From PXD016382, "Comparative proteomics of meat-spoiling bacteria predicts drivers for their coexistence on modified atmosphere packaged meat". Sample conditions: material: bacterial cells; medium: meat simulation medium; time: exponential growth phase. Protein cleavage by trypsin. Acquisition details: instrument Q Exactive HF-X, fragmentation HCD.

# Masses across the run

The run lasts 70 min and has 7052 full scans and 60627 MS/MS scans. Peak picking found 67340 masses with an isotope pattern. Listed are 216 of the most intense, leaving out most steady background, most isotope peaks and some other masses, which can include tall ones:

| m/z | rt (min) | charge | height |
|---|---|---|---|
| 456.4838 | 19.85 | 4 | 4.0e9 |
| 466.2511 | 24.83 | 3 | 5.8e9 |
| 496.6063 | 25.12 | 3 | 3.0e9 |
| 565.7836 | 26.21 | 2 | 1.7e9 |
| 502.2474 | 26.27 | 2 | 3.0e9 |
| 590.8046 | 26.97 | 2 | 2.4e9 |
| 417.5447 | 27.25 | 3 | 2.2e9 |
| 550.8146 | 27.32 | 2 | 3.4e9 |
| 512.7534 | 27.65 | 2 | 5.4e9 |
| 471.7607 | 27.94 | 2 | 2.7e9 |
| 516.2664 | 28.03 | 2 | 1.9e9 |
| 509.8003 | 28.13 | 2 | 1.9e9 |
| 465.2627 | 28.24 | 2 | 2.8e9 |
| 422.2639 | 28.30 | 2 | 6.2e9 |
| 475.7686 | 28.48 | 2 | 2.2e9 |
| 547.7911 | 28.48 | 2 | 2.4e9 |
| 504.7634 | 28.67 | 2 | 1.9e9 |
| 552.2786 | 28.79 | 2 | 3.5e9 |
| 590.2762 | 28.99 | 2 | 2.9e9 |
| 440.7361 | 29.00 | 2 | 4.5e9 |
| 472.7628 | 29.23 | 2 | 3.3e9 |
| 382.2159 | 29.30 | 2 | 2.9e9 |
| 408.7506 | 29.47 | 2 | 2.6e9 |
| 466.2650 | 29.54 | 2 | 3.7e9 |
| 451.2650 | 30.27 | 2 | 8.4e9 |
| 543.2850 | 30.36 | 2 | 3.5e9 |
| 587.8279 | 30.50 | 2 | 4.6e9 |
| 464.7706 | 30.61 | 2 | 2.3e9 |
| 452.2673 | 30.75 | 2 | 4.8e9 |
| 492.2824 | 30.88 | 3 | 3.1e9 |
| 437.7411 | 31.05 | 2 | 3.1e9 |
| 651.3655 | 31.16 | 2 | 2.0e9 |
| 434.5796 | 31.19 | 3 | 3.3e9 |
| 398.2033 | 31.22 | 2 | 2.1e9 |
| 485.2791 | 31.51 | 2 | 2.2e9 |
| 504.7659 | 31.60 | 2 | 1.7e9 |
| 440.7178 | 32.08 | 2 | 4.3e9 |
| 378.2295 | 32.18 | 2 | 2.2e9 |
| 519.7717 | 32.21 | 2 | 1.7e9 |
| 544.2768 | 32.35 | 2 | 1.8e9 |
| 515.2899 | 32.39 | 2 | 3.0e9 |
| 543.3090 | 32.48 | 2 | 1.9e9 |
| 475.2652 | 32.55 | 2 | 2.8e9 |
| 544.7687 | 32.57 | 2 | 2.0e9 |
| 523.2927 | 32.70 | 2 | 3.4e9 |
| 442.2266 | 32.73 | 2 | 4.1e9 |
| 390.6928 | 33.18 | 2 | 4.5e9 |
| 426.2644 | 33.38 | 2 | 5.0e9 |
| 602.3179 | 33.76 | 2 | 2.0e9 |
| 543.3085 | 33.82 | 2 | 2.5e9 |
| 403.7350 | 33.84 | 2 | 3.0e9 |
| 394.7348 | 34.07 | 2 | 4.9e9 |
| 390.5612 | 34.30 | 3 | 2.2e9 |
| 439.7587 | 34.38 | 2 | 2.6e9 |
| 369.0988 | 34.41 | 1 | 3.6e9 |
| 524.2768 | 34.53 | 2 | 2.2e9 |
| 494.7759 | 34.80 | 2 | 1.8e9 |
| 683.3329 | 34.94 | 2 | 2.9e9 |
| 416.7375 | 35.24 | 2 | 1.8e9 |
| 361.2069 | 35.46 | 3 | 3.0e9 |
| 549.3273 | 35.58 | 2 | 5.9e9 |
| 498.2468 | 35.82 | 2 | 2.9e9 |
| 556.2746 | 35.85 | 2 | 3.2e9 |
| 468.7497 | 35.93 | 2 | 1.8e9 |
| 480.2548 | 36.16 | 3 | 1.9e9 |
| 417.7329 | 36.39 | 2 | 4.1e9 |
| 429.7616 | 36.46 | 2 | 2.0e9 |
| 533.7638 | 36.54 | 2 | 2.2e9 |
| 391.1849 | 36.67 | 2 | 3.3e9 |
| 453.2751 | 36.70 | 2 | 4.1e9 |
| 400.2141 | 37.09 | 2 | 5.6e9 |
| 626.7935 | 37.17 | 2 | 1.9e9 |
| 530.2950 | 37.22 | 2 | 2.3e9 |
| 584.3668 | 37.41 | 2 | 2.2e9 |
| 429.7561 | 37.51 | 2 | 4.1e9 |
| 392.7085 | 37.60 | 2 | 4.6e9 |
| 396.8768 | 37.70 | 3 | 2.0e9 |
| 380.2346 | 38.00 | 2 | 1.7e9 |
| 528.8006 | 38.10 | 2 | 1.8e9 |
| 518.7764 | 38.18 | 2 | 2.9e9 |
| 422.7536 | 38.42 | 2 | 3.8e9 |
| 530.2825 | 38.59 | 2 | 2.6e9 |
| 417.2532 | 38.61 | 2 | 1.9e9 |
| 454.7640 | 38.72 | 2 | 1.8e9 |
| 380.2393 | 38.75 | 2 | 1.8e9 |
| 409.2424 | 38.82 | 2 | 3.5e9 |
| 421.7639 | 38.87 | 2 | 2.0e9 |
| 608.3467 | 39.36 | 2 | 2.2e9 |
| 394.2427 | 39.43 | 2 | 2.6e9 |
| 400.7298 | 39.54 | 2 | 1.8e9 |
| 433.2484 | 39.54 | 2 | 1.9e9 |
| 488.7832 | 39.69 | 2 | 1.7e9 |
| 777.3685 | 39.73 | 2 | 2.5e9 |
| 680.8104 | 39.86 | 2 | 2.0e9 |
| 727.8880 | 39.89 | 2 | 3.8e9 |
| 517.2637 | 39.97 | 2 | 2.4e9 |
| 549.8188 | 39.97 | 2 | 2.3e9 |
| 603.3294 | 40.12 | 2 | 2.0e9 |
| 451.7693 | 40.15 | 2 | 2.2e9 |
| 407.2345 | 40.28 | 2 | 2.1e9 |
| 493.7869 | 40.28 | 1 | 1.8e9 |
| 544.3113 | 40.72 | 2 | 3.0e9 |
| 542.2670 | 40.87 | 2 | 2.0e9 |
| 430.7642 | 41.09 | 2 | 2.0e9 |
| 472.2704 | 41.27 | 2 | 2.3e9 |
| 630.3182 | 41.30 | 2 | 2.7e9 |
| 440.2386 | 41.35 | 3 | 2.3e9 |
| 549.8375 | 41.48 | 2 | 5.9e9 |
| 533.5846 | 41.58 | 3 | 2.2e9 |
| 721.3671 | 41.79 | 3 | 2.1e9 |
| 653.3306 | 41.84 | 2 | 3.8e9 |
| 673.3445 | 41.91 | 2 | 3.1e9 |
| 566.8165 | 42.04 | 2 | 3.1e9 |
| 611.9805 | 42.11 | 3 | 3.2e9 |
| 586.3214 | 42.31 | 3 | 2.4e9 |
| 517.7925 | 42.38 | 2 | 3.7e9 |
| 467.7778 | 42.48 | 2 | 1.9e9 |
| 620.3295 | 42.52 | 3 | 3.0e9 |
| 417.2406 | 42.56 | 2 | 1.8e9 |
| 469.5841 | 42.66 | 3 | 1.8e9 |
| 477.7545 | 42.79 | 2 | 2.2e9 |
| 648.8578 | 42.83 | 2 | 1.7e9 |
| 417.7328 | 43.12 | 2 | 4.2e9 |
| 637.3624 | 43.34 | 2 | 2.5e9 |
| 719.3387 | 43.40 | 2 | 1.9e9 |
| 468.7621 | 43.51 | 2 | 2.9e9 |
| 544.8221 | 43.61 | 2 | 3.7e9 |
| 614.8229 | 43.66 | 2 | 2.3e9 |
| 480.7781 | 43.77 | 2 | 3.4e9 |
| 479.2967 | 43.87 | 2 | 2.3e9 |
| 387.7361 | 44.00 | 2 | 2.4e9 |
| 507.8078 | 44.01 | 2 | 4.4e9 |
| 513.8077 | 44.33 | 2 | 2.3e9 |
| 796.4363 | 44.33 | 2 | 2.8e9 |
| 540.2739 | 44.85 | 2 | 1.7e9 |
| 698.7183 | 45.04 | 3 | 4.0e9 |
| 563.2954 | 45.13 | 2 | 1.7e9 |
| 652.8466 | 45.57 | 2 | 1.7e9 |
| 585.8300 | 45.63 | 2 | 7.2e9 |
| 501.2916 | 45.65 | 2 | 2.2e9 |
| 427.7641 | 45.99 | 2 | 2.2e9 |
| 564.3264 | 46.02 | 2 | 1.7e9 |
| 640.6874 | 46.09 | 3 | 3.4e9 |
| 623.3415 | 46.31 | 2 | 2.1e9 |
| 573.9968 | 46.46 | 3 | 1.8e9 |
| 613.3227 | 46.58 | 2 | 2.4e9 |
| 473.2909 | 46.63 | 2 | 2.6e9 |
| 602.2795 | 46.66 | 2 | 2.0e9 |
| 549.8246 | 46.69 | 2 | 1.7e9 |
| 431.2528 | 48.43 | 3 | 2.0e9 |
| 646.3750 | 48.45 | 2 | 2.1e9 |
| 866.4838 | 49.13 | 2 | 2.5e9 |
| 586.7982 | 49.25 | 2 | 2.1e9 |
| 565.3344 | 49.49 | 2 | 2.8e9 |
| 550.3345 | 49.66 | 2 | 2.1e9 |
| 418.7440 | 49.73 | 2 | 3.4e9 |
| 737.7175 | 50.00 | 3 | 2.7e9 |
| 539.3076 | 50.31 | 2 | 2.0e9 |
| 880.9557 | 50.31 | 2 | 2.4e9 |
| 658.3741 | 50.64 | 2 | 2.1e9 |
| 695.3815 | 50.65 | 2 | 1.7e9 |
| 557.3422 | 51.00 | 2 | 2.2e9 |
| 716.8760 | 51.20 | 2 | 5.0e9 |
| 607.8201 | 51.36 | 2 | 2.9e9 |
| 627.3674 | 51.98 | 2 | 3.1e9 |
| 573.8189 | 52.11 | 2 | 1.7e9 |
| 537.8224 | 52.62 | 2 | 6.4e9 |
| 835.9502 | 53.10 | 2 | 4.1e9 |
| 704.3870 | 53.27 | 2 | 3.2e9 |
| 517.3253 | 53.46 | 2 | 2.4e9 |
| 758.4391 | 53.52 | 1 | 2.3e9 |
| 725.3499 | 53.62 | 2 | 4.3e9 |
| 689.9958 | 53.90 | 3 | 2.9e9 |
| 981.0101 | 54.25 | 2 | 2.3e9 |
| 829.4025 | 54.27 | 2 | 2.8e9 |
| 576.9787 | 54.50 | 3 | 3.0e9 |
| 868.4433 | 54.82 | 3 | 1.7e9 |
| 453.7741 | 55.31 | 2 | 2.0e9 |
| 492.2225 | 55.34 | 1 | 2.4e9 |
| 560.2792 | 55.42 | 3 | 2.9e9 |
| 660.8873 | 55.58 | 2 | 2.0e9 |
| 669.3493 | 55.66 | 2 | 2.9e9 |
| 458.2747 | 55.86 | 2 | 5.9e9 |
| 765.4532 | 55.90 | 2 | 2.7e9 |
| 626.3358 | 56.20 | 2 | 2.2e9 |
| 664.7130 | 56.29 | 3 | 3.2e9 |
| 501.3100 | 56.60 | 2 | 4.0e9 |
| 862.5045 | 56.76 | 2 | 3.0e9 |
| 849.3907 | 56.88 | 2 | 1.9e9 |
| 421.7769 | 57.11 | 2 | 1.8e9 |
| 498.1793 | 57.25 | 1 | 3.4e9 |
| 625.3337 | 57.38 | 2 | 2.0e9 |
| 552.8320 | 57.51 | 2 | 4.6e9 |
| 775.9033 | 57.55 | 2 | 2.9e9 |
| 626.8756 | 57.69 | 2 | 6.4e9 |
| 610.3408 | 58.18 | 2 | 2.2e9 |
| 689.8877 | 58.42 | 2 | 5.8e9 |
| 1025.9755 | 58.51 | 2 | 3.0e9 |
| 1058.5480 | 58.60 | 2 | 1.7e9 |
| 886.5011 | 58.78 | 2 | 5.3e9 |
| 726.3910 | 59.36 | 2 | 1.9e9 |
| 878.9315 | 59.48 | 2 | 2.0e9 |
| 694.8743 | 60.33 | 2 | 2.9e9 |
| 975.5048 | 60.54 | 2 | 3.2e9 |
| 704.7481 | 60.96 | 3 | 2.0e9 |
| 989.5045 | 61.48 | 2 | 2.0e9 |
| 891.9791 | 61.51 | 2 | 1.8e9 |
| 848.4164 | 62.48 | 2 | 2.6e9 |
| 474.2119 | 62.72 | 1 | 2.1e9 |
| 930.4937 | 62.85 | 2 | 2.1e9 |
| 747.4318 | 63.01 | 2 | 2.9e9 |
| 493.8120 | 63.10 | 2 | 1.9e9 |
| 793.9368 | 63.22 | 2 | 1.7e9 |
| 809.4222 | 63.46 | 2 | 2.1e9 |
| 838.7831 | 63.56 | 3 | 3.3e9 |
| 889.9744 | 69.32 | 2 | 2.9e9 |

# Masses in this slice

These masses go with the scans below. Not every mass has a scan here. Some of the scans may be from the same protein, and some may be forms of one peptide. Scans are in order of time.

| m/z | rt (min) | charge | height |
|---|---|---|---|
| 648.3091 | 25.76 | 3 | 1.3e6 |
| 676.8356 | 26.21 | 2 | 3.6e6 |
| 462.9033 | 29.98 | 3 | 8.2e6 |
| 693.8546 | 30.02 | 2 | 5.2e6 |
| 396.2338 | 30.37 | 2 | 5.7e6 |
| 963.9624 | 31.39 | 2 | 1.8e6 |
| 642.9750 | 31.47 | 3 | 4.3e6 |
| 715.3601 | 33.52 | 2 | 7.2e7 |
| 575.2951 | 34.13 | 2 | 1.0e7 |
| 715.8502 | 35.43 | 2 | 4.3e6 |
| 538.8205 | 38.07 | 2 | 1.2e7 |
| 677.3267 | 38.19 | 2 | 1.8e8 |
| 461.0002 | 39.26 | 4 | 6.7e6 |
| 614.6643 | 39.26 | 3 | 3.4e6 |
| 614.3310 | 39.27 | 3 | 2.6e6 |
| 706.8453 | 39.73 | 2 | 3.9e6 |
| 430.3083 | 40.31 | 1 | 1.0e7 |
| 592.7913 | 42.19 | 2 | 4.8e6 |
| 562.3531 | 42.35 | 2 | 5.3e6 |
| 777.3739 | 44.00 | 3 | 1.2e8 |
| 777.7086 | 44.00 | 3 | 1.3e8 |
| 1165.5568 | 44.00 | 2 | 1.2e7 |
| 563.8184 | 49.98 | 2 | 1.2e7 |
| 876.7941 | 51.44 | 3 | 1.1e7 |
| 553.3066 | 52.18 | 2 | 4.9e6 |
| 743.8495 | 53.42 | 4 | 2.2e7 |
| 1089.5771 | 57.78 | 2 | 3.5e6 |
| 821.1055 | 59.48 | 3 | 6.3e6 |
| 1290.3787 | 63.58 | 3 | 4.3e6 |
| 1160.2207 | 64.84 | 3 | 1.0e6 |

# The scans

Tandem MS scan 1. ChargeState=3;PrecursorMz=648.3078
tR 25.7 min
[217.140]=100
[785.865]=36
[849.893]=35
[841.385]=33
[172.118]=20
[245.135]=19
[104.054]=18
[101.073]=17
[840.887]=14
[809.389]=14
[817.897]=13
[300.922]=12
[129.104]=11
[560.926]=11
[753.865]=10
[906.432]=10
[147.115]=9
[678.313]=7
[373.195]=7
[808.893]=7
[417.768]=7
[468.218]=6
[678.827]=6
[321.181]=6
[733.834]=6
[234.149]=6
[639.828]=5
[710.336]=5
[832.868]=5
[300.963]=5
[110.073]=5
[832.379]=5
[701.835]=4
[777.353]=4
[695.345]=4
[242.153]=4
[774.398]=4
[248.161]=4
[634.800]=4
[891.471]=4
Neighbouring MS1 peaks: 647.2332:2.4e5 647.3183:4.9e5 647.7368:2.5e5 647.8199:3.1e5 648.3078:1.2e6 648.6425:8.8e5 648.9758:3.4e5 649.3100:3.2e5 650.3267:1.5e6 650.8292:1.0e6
Candidate: MIQSQSSNKEDNLM[Oxidation]SSK
Estimated confidence: confident
Source protein: MFS transporter (KII88_07130, A0AB35G0L7)
Peak labels: {"Q immonium": 101.073, "M immonium": 104.054, "y1-H2O": 129.104, "y1": 147.115, "a2": 217.140, "y2": 234.149, "internal IQ": 242.153, "b2": 245.135, "y3": 321.181, "b3": 373.195, "y4": 468.218, "y11(2+)": 634.800, "y12(2+)": 678.313, "y6": 695.345, "y13-NH3(2+)": 733.834, "y14-CH4SO(2+)": 753.865, "y14-NH3(2+)": 777.353, "y14(2+)": 785.865, "y15-CH4SO(2+)": 817.897, "y15-H2O(2+)": 840.887, "y15-NH3(2+)": 841.385, "y15(2+)": 849.893, "y16(2+)": 906.432}

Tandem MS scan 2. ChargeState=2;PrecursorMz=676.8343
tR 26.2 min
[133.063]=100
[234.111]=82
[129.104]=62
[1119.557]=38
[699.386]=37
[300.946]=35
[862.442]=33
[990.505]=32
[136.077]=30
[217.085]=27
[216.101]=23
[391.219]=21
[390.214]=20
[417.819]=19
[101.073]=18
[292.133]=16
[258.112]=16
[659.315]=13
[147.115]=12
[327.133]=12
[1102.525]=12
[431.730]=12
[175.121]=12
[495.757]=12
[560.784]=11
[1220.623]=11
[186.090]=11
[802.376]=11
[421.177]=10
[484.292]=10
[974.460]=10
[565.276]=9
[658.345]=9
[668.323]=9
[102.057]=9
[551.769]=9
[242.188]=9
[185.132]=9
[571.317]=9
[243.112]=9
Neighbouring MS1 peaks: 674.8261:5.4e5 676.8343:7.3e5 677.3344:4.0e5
Candidate: KLGANSQYQETN
Estimated confidence: confident
Source protein: MFS transporter (KII88_07130, A0AB35G0L7)
Peak labels: {"Q immonium": 101.073, "E immonium": 102.057, "y1": 133.063, "Y immonium": 136.077, "internal AN": 186.090, "y2-H2O": 216.101, "y2-NH3": 217.085, "y2": 234.111, "b2": 242.188, "internal GAN": 243.112, "internal QE": 258.112, "internal QY": 292.133, "internal YQE": 421.177, "b8(2+)": 431.730, "b5": 484.292, "b9(2+)": 495.757, "b10-NH3(2+)": 551.769, "b6": 571.317, "parent-NH3(2+)": 668.323, "b7": 699.386, "b8": 862.442, "b9": 990.505, "b10-NH3": 1102.525, "b10": 1119.557, "b11": 1220.623}

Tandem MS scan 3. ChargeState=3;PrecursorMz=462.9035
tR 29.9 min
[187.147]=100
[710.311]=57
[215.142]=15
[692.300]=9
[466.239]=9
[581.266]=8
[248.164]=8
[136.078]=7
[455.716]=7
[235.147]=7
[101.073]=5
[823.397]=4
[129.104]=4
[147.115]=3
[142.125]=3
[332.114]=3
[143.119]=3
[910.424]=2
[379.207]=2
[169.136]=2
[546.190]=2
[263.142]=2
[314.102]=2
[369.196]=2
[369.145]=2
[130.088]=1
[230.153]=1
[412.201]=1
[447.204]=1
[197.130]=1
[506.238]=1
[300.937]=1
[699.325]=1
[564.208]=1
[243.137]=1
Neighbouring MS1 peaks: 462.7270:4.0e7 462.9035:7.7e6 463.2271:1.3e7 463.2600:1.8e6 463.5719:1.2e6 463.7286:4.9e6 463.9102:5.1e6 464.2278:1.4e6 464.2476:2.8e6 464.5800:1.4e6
Candidate: YVLTPNSQDHGR
Estimated confidence: fairly confident
Source protein: YfhO family protein (KII88_02300, A0AB35FYG7)
Peak labels: {"Q immonium": 101.073, "Y immonium": 136.078, "a2": 235.147, "b2": 263.142, "y8-NH3(2+)": 447.204, "y8(2+)": 455.716, "y9(2+)": 506.238, "y6": 699.325, "y8": 910.424}
Probable second peptide in the scan: TIEDSMTK [z=2] - y1 147.115, b2 215.142, y2 248.164, y3 379.207, y4 466.239, y5 581.266, y6 710.311, y7 823.397

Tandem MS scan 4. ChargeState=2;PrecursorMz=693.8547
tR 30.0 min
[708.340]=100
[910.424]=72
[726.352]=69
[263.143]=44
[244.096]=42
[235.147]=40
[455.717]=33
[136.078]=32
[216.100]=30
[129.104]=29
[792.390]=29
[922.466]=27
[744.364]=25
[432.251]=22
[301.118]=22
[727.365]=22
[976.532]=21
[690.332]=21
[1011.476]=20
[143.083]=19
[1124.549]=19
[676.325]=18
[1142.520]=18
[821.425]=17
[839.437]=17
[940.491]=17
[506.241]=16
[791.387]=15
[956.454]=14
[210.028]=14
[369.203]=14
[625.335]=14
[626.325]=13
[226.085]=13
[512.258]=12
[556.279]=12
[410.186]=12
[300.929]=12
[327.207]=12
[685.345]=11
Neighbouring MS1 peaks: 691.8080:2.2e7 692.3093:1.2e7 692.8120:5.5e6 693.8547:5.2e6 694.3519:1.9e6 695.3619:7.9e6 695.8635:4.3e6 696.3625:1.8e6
Same neutral mass as scan 3, at another charge and at about the same time. Shared peaks include that scan's b2, y8, y8(2+) and y9(2+).
Candidate: YVLTPNSQDHGR
Estimated confidence: fairly confident
Source protein: YfhO family protein (KII88_02300, A0AB35FYG7)
Peak labels: {"Y immonium": 136.078, "a2": 235.147, "b2": 263.143, "y3": 369.203, "y8(2+)": 455.717, "y9(2+)": 506.241, "parent-NH3(2+)": 685.345, "y8": 910.424, "y9": 1011.476}

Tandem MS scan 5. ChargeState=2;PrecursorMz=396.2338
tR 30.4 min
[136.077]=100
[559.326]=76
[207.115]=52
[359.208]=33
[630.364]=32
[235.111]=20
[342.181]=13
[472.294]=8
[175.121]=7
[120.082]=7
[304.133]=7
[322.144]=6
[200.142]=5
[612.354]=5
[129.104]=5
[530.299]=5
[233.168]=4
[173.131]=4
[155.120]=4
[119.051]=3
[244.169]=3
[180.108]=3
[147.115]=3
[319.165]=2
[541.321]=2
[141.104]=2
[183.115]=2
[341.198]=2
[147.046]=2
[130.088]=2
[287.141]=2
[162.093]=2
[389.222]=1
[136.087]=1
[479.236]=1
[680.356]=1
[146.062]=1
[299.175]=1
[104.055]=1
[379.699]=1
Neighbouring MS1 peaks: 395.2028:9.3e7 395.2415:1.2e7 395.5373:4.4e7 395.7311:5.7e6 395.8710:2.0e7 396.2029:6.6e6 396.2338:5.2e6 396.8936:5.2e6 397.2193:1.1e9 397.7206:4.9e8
Candidate: FIANTPK isolated at M+1
Estimated confidence: tentative
Source protein: MFS transporter (KII88_07130, A0AB35G0L7), if the peptide is right
Peak labels: {"F immonium": 120.082, "y1-H2O": 129.104, "y1-NH3": 130.088, "y1": 147.115, "a2": 233.168, "y2": 244.169, "y5": 530.299}

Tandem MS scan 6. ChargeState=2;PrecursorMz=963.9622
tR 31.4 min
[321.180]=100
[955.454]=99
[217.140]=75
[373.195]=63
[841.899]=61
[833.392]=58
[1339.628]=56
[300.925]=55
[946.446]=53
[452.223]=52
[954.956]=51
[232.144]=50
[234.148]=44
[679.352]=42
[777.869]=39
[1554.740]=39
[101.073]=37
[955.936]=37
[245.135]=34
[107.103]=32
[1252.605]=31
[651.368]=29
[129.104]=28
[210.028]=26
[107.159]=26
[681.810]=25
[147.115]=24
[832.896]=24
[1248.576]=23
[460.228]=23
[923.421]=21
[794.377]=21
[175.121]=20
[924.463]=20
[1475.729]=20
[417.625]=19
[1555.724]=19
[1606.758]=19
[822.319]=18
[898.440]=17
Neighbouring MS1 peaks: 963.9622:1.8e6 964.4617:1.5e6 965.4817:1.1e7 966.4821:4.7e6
Compared with scan 1, the neutral mass is about 15.99 Da lighter. Recurring here: scan 1's b2, b3, y1, y2 and y3. Moved by the same mass, divided by the ion's charge: scan 1's y4 to 452.223, y6 to 679.352, y14(2+) to 777.869, y15(2+) to 841.899, y16(2+) to 898.440.
Candidate: MIQSQSSNKEDNLMSSK
Estimated confidence: confident
Source protein: MFS transporter (KII88_07130, A0AB35G0L7)
Peak labels: {"Q immonium": 101.073, "y1-H2O": 129.104, "y1": 147.115, "a2": 217.140, "y2": 234.148, "b2": 245.135, "y3": 321.180, "b3": 373.195, "y4": 452.223, "b4": 460.228, "y6": 679.352, "b12(2+)": 681.810, "y14(2+)": 777.869, "y7": 794.377, "y15-H2O(2+)": 832.896, "y15(2+)": 841.899, "y16(2+)": 898.440, "y8": 923.421, "parent-H2O(2+)": 954.956, "parent-NH3(2+)": 955.454, "b11": 1248.576, "y11": 1252.605, "y12": 1339.628}

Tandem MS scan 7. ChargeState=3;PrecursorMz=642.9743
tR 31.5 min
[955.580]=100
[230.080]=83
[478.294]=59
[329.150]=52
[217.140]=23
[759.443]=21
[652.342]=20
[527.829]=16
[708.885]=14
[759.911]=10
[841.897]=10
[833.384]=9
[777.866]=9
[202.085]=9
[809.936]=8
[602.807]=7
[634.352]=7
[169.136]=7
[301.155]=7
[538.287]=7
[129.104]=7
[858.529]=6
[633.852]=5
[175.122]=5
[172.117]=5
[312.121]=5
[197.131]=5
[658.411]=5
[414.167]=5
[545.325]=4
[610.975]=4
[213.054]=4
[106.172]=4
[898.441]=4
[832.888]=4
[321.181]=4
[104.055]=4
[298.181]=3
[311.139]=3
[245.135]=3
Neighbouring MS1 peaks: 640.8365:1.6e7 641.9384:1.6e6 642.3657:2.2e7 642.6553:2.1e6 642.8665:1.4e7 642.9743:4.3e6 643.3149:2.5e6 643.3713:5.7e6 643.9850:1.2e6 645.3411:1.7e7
The same neutral mass as scan 6, at another charge and at about the same time. Recurring here: that scan's b2, y3, y14(2+), y15(2+) and y16(2+).
Candidate: MIQSQSSNKEDNLMSSK
Estimated confidence: fairly confident
Source protein: MFS transporter (KII88_07130, A0AB35G0L7)
Peak labels: {"M immonium": 104.055, "y1-H2O": 129.104, "a2": 217.140, "b2": 245.135, "y3": 321.181, "y14(2+)": 777.866, "y15-H2O(2+)": 832.888, "y15-NH3(2+)": 833.384, "y15(2+)": 841.897, "y16(2+)": 898.441}

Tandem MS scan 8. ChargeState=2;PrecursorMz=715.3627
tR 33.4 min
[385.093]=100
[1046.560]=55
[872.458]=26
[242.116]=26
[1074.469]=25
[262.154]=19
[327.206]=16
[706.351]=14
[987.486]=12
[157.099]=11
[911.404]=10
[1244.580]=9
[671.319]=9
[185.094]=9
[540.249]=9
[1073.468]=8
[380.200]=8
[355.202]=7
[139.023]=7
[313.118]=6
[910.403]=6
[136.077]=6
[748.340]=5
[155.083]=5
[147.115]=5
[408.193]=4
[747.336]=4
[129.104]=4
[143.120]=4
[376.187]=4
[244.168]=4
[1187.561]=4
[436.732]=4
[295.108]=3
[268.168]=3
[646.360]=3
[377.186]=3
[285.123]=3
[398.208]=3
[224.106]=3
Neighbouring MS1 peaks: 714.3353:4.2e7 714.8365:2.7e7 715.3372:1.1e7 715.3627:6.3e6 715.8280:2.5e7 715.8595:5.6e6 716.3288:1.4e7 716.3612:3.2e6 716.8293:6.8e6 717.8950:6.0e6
Candidate: QGGSIDPEANSNLK
Estimated confidence: fairly confident
Source protein: Probable transcriptional regulatory protein KII88_04035 (KII88_04035, A0AB35FZ36)
Peak labels: {"y1-H2O": 129.104, "y1": 147.115, "b4-NH3": 313.118, "y8(2+)": 436.732, "b6-H2O": 540.249, "y6": 646.360, "parent-H2O(2+)": 706.351, "y8": 872.458, "y9": 987.486}
Probable second peptide in the scan: SPGIYYNQENDK [z=2] - b2 185.094, b3 242.116, b4 355.202, y3 376.187, y6 747.336, y7 910.403, y8 1073.468

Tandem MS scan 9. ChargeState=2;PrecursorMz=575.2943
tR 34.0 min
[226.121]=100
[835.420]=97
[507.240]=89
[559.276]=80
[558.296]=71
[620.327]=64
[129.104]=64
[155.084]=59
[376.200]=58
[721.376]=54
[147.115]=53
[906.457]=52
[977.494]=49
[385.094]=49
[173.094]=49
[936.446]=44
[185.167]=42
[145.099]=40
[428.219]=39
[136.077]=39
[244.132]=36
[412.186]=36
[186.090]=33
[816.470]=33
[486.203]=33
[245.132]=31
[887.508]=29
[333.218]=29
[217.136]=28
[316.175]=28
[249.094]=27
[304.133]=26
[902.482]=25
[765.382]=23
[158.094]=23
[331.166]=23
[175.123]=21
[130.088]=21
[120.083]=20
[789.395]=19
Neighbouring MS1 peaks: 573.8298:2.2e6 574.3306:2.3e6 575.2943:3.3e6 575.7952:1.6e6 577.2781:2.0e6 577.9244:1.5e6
Candidate: ATAANTLMGSGR
Estimated confidence: confident
Source protein: MFS transporter (KII88_07130, A0AB35G0L7)
Peak labels: {"a2": 145.099, "b2-H2O": 155.084, "y1-NH3": 158.094, "b2": 173.094, "y1": 175.123, "internal AN": 186.090, "b3-H2O": 226.121, "b3": 244.132, "y4": 376.200, "b5-NH3": 412.186, "y5": 507.240, "y6": 620.327, "y7": 721.376, "y8": 835.420, "y9": 906.457, "y10": 977.494}

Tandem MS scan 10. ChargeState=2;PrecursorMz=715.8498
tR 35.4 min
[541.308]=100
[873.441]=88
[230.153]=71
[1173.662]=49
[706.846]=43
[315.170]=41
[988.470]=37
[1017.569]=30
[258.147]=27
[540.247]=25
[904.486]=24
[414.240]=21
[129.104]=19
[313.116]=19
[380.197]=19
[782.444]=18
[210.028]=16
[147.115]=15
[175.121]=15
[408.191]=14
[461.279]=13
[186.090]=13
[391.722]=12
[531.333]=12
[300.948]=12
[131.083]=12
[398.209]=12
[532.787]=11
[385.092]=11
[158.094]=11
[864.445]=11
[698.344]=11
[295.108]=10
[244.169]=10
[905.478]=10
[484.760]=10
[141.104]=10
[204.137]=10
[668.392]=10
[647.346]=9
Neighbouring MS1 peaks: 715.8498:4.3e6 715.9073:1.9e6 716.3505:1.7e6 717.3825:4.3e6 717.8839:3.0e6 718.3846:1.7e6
Against scan 8, this peptide measures about 0.97 Da heavier. Shared peaks include that scan's y1. Shifted by that mass: that scan's y6 to 647.346, y8 to 873.441, y9 to 988.470.
Candidate: QGGSIDPEAN[Deamidated]SNLK
Estimated confidence: fairly confident
Source protein: Probable transcriptional regulatory protein KII88_04035 (KII88_04035, A0AB35FZ36)
Peak labels: {"y1-H2O": 129.104, "y1": 147.115, "a2": 158.094, "b2": 186.090, "internal GSI": 258.147, "b4-NH3": 313.116, "internal SNL": 315.170, "y4": 461.279, "b6-H2O": 540.247, "y6": 647.346, "parent-H2O(2+)": 706.846, "y8": 873.441, "y9": 988.470}

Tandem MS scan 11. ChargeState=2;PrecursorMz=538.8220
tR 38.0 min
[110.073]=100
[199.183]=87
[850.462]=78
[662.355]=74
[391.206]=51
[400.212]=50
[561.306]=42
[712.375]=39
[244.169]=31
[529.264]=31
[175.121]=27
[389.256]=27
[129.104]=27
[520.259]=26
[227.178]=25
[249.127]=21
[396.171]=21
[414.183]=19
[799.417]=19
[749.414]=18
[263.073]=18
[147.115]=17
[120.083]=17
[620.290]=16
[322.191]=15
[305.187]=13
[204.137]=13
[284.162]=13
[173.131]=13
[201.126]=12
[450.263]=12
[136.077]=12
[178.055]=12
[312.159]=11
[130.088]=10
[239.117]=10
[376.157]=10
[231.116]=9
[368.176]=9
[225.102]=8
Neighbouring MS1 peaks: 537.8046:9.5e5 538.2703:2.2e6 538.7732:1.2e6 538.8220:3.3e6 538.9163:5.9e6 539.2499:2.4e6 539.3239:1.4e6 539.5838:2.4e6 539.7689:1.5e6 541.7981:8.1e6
Candidate: LITGEITTTK
Estimated confidence: fairly confident
Source protein: YfhO family protein (KII88_02300, A0AB35FYG7)
Peak labels: {"y1-H2O": 129.104, "y1-NH3": 130.088, "y1": 147.115, "a2": 199.183, "b2": 227.178, "y4": 450.263, "y7": 749.414, "y8": 850.462}

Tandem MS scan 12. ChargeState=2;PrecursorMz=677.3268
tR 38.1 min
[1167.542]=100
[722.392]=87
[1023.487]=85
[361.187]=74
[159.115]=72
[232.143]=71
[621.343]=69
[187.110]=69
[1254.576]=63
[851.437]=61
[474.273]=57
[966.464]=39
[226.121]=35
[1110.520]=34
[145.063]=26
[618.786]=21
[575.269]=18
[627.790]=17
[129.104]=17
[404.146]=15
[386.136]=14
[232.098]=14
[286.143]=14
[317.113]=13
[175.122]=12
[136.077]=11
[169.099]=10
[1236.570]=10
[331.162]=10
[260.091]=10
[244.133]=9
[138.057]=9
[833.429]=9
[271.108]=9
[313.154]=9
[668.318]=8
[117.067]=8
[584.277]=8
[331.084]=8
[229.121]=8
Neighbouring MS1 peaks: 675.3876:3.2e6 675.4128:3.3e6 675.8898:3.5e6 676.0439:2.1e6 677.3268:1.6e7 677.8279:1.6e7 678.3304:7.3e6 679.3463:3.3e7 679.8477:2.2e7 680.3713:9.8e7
Candidate: VSGSGDETFIEGR
Estimated confidence: confident
Source protein: Probable transcriptional regulatory protein KII88_04035 (KII88_04035, A0AB35FZ36)
Peak labels: {"internal SG-CO": 117.067, "internal SG": 145.063, "a2": 159.115, "b2-H2O": 169.099, "y1": 175.122, "b2": 187.110, "b3-H2O": 226.121, "internal SGS": 232.098, "y2": 232.143, "b3": 244.133, "internal SGD": 260.091, "b4-H2O": 313.154, "internal GSGD": 317.113, "b4": 331.162, "y3": 361.187, "y4": 474.273, "y11-H2O(2+)": 575.269, "y11(2+)": 584.277, "y12-H2O(2+)": 618.786, "y5": 621.343, "y12(2+)": 627.790, "parent-H2O(2+)": 668.318, "y6": 722.392, "y7-H2O": 833.429, "y7": 851.437, "y8": 966.464, "y9": 1023.487, "y10": 1110.520, "y11": 1167.542, "y12-H2O": 1236.570, "y12": 1254.576}

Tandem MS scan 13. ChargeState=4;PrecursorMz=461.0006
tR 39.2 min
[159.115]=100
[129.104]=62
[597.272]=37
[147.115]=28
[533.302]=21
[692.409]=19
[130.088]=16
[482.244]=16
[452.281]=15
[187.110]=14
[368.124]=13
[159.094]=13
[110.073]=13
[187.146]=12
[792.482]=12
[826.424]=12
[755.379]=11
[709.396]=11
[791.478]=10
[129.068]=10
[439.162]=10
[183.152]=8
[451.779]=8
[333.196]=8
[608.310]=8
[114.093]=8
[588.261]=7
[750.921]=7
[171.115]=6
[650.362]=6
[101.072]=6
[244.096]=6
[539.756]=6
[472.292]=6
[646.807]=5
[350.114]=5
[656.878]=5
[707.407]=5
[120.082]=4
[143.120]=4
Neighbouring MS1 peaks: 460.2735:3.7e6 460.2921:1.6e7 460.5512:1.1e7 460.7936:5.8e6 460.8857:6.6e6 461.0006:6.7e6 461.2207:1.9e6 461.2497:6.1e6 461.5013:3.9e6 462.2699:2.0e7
Candidate: AGDPSTHLIGYRPDTIK
Estimated confidence: fairly confident
Source protein: YfhO family protein (KII88_02300, A0AB35FYG7)
Peak labels: {"a2": 101.072, "H immonium": 110.073, "b2": 129.068, "y1-H2O": 129.104, "y1-NH3": 130.088, "y1": 147.115, "b3": 244.096, "y14(3+)": 533.302, "y11(2+)": 656.878, "y12(2+)": 707.407, "y13(2+)": 750.921}

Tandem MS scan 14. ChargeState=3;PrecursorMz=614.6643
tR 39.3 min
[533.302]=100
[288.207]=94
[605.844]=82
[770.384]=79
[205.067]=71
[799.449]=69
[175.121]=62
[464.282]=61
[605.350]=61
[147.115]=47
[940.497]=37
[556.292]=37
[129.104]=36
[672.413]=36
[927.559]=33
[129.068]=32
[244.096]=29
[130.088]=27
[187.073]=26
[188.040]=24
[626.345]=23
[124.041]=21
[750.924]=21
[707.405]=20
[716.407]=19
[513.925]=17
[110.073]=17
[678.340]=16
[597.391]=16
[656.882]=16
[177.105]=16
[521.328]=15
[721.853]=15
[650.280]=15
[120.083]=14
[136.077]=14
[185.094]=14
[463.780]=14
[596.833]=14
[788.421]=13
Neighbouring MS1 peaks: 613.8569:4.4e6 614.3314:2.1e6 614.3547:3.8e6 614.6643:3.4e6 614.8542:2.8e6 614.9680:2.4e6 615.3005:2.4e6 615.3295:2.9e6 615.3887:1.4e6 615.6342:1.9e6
Candidate: AGDPSTHLIGYRPDTIK isolated at M+1
Estimated confidence: fairly confident
Source protein: YfhO family protein (KII88_02300, A0AB35FYG7)
Peak labels: {"H immonium": 110.073, "b2": 129.068, "y1-H2O": 129.104, "y1-NH3": 130.088, "Y immonium": 136.077, "y1": 147.115, "b3": 244.096, "y14(3+)": 533.302, "y11(2+)": 656.882, "y12(2+)": 707.405, "y13(2+)": 750.924, "y14(2+)": 799.449}

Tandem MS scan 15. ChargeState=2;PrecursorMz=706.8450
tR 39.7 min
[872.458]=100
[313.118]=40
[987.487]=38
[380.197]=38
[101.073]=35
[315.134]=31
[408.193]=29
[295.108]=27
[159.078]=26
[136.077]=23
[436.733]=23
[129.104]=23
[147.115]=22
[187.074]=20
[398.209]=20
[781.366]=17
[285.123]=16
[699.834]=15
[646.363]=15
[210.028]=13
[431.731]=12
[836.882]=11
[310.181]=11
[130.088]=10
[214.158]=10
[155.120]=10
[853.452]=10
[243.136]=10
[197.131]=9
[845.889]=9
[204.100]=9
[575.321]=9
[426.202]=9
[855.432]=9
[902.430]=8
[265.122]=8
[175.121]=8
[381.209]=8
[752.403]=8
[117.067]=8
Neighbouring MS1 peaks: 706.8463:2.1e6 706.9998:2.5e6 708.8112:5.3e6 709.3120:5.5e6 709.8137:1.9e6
Compared with scan 8, the neutral mass is about 17.04 Da lighter. Shared peaks include that scan's y1, y6, y8, y8(2+) and y9.
Candidate: [Gln->pyro-Glu]-QGGSIDPEANSNLK
Estimated confidence: fairly confident
Source protein: Probable transcriptional regulatory protein KII88_04035 (KII88_04035, A0AB35FZ36)
Peak labels: {"Q immonium": 101.073, "y1-H2O": 129.104, "y1-NH3": 130.088, "y1": 147.115, "a4": 285.123, "b4-H2O": 295.108, "b4": 313.118, "internal EAN": 315.134, "a5": 398.209, "b5-H2O": 408.193, "b5": 426.202, "y8(2+)": 436.733, "y5": 575.321, "y6": 646.363, "y8-NH3": 855.432, "y8": 872.458, "y9": 987.487}

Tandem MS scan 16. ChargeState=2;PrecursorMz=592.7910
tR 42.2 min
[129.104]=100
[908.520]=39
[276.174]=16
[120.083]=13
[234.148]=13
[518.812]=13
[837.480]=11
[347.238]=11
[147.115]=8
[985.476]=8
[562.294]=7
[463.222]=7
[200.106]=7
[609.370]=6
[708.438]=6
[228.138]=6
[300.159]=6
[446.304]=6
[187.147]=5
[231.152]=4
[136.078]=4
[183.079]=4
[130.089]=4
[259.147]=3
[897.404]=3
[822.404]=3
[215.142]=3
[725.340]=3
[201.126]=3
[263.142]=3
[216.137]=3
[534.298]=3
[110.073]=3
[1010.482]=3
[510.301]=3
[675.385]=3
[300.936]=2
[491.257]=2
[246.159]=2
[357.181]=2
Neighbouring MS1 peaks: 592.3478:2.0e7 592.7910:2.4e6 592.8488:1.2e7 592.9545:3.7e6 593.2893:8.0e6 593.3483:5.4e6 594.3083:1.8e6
Candidate: AQYSSDWSLK
Estimated confidence: fairly confident
Source protein: YfhO family protein (KII88_02300, A0AB35FYG7)
Peak labels: {"y1-NH3": 130.089, "Y immonium": 136.078, "y1": 147.115, "b2-NH3": 183.079, "b2": 200.106, "y7": 822.404, "y8": 985.476}

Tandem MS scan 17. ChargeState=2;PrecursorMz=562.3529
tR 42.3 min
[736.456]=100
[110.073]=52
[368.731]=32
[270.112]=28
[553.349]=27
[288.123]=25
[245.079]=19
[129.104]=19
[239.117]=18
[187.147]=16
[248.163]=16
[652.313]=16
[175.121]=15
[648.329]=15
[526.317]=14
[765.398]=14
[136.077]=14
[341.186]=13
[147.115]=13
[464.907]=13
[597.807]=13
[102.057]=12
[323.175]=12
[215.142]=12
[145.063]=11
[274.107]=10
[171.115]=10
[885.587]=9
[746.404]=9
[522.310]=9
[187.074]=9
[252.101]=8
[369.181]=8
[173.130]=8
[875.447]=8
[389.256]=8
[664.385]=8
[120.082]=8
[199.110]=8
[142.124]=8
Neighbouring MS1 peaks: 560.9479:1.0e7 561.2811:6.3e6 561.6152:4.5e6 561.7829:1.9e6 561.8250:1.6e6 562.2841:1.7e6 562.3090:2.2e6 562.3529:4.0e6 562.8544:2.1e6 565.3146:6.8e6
Candidate: HTVLVNLVTK
Estimated confidence: fairly confident
Source protein: YfhO family protein (KII88_02300, A0AB35FYG7)
Peak labels: {"H immonium": 110.073, "y1-H2O": 129.104, "y1": 147.115, "b2": 239.117, "y2": 248.163, "parent-H2O(2+)": 553.349, "b6": 664.385, "y8": 885.587}

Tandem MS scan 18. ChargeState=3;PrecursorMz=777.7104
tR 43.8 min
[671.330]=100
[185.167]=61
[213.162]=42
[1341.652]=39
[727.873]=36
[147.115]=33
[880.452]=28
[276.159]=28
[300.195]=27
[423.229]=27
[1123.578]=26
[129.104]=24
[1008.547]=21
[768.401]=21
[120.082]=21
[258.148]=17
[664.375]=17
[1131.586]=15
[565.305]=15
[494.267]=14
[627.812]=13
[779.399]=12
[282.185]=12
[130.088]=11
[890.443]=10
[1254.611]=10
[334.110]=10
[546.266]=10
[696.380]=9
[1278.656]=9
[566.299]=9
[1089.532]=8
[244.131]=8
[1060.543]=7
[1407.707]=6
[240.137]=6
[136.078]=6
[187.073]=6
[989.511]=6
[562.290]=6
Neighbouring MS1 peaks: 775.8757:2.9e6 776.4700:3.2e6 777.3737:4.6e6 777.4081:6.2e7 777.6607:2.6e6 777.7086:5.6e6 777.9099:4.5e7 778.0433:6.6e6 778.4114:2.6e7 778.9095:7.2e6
Candidate: DAEQQDDQIVVYTEPSDLHK isolated at M+1
Estimated confidence: tentative
Source protein: Probable transcriptional regulatory protein KII88_04035 (KII88_04035, A0AB35FZ36), if the peptide is right
Peak labels: {"y1-NH3": 130.088, "Y immonium": 136.078, "y1": 147.115, "b2": 187.073, "y4-H2O": 494.267, "y6": 696.380, "y9": 1089.532}

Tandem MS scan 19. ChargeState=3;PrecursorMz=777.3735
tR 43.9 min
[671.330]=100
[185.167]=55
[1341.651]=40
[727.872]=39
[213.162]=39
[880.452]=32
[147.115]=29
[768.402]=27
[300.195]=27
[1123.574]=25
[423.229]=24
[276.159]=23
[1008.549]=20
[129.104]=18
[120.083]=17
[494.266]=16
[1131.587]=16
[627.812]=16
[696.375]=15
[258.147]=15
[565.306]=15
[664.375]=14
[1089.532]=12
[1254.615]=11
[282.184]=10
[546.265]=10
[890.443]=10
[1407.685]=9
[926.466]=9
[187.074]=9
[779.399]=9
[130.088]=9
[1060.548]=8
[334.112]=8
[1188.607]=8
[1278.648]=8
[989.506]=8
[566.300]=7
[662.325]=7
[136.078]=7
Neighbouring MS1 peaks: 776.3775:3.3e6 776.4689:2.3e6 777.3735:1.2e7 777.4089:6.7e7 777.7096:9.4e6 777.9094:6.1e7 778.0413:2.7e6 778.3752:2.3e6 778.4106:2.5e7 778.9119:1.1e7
Candidate: DAEQQDDQIVVYTEPSDLHK
Estimated confidence: fairly confident
Source protein: Probable transcriptional regulatory protein KII88_04035 (KII88_04035, A0AB35FZ36)
Peak labels: {"y1-H2O": 129.104, "y1-NH3": 130.088, "Y immonium": 136.078, "y1": 147.115, "b2": 187.074, "y6": 696.375, "y8": 926.466, "y9": 1089.532, "y10": 1188.607}
Probable second peptide in the scan: VLSMDKTDVAAFEK [z=2] - b2 213.162, y2 276.159, b3 300.195, y3 423.229, y4 494.266, b5 546.265, y5 565.306, y6 664.375, y7 779.399, y8 880.452, b8 890.443, b9 989.506, y9 1008.549, b10 1060.548, y10 1123.574, b11 1131.587, y11 1254.615, b12 1278.648, y12 1341.651

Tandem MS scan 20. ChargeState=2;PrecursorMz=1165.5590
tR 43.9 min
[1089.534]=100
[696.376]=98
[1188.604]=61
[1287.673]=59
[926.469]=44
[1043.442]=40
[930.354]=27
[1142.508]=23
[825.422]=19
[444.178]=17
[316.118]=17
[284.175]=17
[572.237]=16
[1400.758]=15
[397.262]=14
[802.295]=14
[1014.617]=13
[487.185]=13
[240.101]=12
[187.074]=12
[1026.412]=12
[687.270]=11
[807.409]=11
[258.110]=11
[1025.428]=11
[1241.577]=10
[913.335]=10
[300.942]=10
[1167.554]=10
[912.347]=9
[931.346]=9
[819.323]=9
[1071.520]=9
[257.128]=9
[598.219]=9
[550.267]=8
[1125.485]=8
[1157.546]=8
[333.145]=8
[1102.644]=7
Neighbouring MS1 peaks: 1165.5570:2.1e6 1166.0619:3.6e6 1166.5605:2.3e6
Same neutral mass as scan 19, in a different charge state and at about the same time. Shared peaks include that scan's b2, y6, y8, y9 and y10.
Candidate: DAEQQDDQIVVYTEPSDLHK
Estimated confidence: confident
Source protein: Probable transcriptional regulatory protein KII88_04035 (KII88_04035, A0AB35FZ36)
Peak labels: {"b2": 187.074, "internal EQ-H2O": 240.101, "internal QQ": 257.128, "internal EQ": 258.110, "y2": 284.175, "b3": 316.118, "y3": 397.262, "b4": 444.178, "internal QQDD": 487.185, "internal PSDLH": 550.267, "b5": 572.237, "b6": 687.270, "y6": 696.376, "b7": 802.295, "y7-H2O": 807.409, "y7": 825.422, "b8-H2O": 912.347, "b8-NH3": 913.335, "y8": 926.469, "b8": 930.354, "b9-H2O": 1025.428, "b9-NH3": 1026.412, "b9": 1043.442, "y9-H2O": 1071.520, "y9": 1089.534, "b10-NH3": 1125.485, "b10": 1142.508, "y10": 1188.604, "b11": 1241.577, "y11": 1287.673, "y12": 1400.758}

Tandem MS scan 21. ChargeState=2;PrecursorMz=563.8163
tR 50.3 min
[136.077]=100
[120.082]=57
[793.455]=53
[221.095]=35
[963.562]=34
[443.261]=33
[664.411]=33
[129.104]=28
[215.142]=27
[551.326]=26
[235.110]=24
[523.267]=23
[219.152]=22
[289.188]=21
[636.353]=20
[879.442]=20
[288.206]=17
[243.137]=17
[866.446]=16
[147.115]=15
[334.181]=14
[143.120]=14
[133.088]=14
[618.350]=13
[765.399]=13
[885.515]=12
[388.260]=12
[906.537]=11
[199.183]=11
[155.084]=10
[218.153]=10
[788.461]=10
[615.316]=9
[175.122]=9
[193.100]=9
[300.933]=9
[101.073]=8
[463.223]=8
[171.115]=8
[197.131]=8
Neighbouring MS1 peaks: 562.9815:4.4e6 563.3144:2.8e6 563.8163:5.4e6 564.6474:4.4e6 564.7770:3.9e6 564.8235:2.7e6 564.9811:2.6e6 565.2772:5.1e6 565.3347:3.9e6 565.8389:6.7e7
Candidate: YGIEIYVAAK
Estimated confidence: confident
Source protein: Probable transcriptional regulatory protein KII88_04035 (KII88_04035, A0AB35FZ36)
Peak labels: {"y1-H2O": 129.104, "Y immonium": 136.077, "internal GI-CO": 143.120, "y1": 147.115, "internal GI": 171.115, "a2": 193.100, "internal IE-CO": 215.142, "y2": 218.153, "b2": 221.095, "internal IE": 243.137, "y3": 289.188, "b3": 334.181, "y4": 388.260, "b4": 463.223, "y5": 551.326, "y6": 664.411, "y7": 793.455, "y8": 906.537, "y9": 963.562}
Probable second peptide in the scan: DFTELGSGFR [z=2] - y1 175.122, y5 523.267, y6 636.353, y7 765.399, y8 866.446

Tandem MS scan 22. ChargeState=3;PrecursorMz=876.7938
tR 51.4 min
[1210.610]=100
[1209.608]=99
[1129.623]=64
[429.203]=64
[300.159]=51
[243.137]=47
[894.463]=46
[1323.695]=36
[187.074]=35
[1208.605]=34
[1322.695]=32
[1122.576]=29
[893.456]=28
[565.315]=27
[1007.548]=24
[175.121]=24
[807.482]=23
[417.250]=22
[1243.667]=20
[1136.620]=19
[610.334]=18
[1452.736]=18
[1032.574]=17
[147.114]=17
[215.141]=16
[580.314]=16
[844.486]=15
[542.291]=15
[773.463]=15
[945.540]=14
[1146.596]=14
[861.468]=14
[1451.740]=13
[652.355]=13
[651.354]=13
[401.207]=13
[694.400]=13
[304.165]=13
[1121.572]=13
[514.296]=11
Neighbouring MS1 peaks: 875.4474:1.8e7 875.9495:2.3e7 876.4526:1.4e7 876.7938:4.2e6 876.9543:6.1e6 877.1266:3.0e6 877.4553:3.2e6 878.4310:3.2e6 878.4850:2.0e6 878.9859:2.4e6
Candidate: no reliable match

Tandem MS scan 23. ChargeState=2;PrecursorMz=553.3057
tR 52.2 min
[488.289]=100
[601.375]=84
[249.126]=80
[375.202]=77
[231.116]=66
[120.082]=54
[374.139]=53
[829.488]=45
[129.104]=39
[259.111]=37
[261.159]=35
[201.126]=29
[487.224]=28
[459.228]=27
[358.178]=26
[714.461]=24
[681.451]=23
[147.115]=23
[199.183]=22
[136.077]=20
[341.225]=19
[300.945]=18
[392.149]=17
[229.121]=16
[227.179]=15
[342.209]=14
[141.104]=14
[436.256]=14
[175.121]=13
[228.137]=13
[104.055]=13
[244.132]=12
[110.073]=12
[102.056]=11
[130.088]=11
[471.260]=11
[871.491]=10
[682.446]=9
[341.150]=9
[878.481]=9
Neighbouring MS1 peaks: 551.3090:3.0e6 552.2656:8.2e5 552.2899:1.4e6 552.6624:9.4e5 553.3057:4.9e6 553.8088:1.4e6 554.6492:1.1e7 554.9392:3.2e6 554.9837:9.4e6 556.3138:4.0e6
Candidate: EFDLLINNK
Estimated confidence: confident
Source protein: YfhO family protein (KII88_02300, A0AB35FYG7)
Peak labels: {"a1": 102.056, "F immonium": 120.082, "y1-H2O": 129.104, "y1-NH3": 130.088, "y1": 147.115, "internal LL-CO": 199.183, "internal DL-CO": 201.126, "internal LL": 227.179, "internal IN": 228.137, "internal DL": 229.121, "y2-NH3": 244.132, "a2": 249.126, "b2-H2O": 259.111, "y2": 261.159, "internal LIN": 341.225, "internal DLL": 342.209, "y3-NH3": 358.178, "b3-H2O": 374.139, "y3": 375.202, "b3": 392.149, "y4-NH3": 471.260, "b4-H2O": 487.224, "y4": 488.289, "y5": 601.375, "y6": 714.461, "y7": 829.488}

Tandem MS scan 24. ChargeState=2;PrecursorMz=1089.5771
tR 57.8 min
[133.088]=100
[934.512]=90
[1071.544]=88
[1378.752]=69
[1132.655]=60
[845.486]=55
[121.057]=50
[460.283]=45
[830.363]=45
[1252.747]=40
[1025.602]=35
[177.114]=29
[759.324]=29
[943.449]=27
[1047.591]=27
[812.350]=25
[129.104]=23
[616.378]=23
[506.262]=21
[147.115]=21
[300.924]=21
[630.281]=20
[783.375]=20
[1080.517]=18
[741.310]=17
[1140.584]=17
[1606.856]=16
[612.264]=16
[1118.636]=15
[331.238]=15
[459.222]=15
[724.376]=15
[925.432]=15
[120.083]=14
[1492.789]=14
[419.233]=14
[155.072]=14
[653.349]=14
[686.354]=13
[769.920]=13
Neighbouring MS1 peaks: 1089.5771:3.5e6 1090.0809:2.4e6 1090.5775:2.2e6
Candidate: GTSNVLNNPYALPIAFSANSK
Estimated confidence: confident
Source protein: YfhO family protein (KII88_02300, A0AB35FYG7)
Peak labels: {"F immonium": 120.083, "y1-H2O": 129.104, "y1": 147.115, "y4": 419.233, "b5": 459.222, "y5": 506.262, "b7": 686.354, "y7": 724.376, "b8-NH3": 783.375, "y9": 934.512, "y10": 1047.591, "y11": 1118.636, "y13": 1378.752, "y14": 1492.789, "y15": 1606.856}

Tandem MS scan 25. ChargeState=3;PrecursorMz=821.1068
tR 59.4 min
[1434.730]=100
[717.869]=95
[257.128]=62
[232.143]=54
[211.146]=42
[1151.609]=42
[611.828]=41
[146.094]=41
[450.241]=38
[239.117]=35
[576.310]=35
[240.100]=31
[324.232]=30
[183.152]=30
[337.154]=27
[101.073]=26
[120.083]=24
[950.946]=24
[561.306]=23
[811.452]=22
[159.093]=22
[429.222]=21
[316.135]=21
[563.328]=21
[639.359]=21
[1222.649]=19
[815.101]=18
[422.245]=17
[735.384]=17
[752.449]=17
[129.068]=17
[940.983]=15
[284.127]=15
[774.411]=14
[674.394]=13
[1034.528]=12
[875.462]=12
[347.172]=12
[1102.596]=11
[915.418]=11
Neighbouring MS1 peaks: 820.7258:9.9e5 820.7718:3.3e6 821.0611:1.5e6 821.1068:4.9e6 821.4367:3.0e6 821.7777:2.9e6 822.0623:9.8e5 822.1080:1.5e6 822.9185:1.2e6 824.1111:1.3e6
Candidate: QQPLIMTTIPDAPGWHITLDGR isolated at M+1
Estimated confidence: confident
Source protein: YfhO family protein (KII88_02300, A0AB35FYG7)
Peak labels: {"a1": 101.073, "W immonium": 159.093, "internal PL-CO": 183.152, "internal PL": 211.146, "y2": 232.143, "b2-H2O": 239.117, "b2-NH3": 240.100, "b2": 257.128, "internal PDA": 284.127, "internal PLI": 324.232, "b3-NH3": 337.154, "y3": 347.172, "b4-NH3": 450.241, "y5": 561.306, "b5-NH3": 563.328, "y10(2+)": 576.310, "y11(2+)": 611.828, "y6": 674.394, "y13(2+)": 717.869, "y14(2+)": 774.411, "y7": 811.452, "parent-NH3(3+)": 815.101, "y16(2+)": 875.462, "y17(2+)": 940.983, "y20(2+)": 1102.596, "y10": 1151.609, "y11": 1222.649, "y13": 1434.730}

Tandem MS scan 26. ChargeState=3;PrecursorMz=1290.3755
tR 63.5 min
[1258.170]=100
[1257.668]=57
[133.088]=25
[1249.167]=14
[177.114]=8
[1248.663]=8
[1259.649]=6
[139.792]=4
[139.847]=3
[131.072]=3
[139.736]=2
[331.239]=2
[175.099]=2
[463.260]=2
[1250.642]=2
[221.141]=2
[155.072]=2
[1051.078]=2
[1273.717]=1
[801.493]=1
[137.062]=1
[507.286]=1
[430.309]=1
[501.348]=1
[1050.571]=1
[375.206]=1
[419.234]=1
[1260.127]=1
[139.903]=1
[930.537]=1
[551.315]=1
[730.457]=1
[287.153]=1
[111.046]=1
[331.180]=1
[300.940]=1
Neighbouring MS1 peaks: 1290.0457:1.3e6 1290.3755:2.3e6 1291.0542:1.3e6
Candidate: no peptide assigned

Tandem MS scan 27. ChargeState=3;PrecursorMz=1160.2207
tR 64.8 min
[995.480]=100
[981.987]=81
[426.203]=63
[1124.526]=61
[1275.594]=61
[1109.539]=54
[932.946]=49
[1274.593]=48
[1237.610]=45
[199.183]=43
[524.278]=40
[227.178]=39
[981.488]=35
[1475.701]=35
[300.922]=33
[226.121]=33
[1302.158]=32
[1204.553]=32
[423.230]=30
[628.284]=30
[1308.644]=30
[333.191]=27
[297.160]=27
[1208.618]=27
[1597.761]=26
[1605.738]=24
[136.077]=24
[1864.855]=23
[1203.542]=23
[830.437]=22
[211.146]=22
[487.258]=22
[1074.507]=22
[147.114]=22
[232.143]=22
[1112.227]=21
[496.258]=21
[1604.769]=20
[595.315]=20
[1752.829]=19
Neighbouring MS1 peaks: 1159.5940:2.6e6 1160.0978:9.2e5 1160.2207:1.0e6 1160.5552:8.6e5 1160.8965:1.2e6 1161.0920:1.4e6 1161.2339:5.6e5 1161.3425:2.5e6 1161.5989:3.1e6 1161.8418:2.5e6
Candidate: QSGVSEFSTTEISM[Oxidation]LPQAEMALEGDDLATFEK isolated at M+1
Estimated confidence: leaning
Lower-ranked matches: QSGVSEFSTTEISMLPQAEM[Oxidation]ALEGDDLATFEK isolated at M+1 - doubtful
The site of the modification is ambiguous.
Source protein: Probable transcriptional regulatory protein KII88_04035 (KII88_04035, A0AB35FZ36)
Peak labels, taking the likeliest candidate: {"y1": 147.114, "internal PQA": 297.160, "y3": 423.230, "internal PQAE": 426.203, "y4": 524.278, "y5": 595.315, "internal PQAEMA": 628.284, "y17(2+)": 932.946, "y9": 995.480, "y10": 1124.526, "y11": 1237.610, "y12": 1308.644}

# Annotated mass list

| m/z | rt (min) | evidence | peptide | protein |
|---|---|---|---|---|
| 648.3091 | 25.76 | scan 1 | MIQSQSSNKEDNLM[Oxidation]SSK | MFS transporter (A0AB35G0L7) |
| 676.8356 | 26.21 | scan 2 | KLGANSQYQETN | MFS transporter (A0AB35G0L7) |
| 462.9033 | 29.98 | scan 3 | YVLTPNSQDHGR | YfhO family protein (A0AB35FYG7) |
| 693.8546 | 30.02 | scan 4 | YVLTPNSQDHGR | YfhO family protein (A0AB35FYG7) |
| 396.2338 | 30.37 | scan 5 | FIANTPK isolated at M+1 (only a guess) | MFS transporter (A0AB35G0L7), if the peptide is right |
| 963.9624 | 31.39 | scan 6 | MIQSQSSNKEDNLMSSK | MFS transporter (A0AB35G0L7) |
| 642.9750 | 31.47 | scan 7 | MIQSQSSNKEDNLMSSK | MFS transporter (A0AB35G0L7) |
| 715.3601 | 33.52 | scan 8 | QGGSIDPEANSNLK | Probable transcriptional regulatory protein KII88_04035 (A0AB35FZ36) |
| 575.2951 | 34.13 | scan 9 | ATAANTLMGSGR | MFS transporter (A0AB35G0L7) |
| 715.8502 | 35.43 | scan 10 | QGGSIDPEAN[Deamidated]SNLK | Probable transcriptional regulatory protein KII88_04035 (A0AB35FZ36) |
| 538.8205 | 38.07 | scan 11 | LITGEITTTK | YfhO family protein (A0AB35FYG7) |
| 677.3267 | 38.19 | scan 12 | VSGSGDETFIEGR | Probable transcriptional regulatory protein KII88_04035 (A0AB35FZ36) |
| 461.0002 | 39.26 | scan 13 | AGDPSTHLIGYRPDTIK | YfhO family protein (A0AB35FYG7) |
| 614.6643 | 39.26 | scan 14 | AGDPSTHLIGYRPDTIK isolated at M+1 | YfhO family protein (A0AB35FYG7) |
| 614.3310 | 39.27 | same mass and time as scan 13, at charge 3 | AGDPSTHLIGYRPDTIK | YfhO family protein (A0AB35FYG7) |
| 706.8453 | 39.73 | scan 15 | [Gln->pyro-Glu]-QGGSIDPEANSNLK | Probable transcriptional regulatory protein KII88_04035 (A0AB35FZ36) |
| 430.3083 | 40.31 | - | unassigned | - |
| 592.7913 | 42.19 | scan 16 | AQYSSDWSLK | YfhO family protein (A0AB35FYG7) |
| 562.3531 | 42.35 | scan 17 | HTVLVNLVTK | YfhO family protein (A0AB35FYG7) |
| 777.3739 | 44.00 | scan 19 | DAEQQDDQIVVYTEPSDLHK | Probable transcriptional regulatory protein KII88_04035 (A0AB35FZ36) |
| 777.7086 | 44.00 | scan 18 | DAEQQDDQIVVYTEPSDLHK isolated at M+1 (uncertain) | Probable transcriptional regulatory protein KII88_04035 (A0AB35FZ36), if the peptide is right |
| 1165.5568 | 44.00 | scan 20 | DAEQQDDQIVVYTEPSDLHK | Probable transcriptional regulatory protein KII88_04035 (A0AB35FZ36) |
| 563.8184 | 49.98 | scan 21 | YGIEIYVAAK | Probable transcriptional regulatory protein KII88_04035 (A0AB35FZ36) |
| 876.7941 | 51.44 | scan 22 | unassigned | - |
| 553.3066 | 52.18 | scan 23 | EFDLLINNK | YfhO family protein (A0AB35FYG7) |
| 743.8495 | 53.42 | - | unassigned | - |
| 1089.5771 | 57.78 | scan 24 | GTSNVLNNPYALPIAFSANSK | YfhO family protein (A0AB35FYG7) |
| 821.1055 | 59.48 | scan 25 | QQPLIMTTIPDAPGWHITLDGR isolated at M+1 | YfhO family protein (A0AB35FYG7) |
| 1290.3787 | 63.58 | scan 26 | unassigned | - |
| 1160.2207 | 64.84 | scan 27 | QSGVSEFSTTEISM[Oxidation]LPQAEMALEGDDLATFEK isolated at M+1 (site uncertain) | Probable transcriptional regulatory protein KII88_04035 (A0AB35FZ36) |

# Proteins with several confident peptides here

- Scans 1, 2, 6, 7 and 9: 3 peptides of MFS transporter (KII88_07130, A0AB35G0L7). These scans cover residues 1-17, 359-370 and 415-426 of its 426 residues. Scan 5 may belong here too.
- Scans 3, 4, 11, 13, 14, 16, 17, 23, 24 and 25: 8 peptides of YfhO family protein (KII88_02300, A0AB35FYG7). These scans cover residues 257-266, 551-579, 587-607, 696-704, 714-723 and 777-808 of its 870 residues.
- Scans 8, 10, 12, 15, 19, 20, 21 and 27: 5 peptides of Probable transcriptional regulatory protein KII88_04035 (KII88_04035, A0AB35FZ36). These scans cover residues 26-49, 72-84, 161-180 and 187-218 of its 238 residues. Scan 18 may belong here too.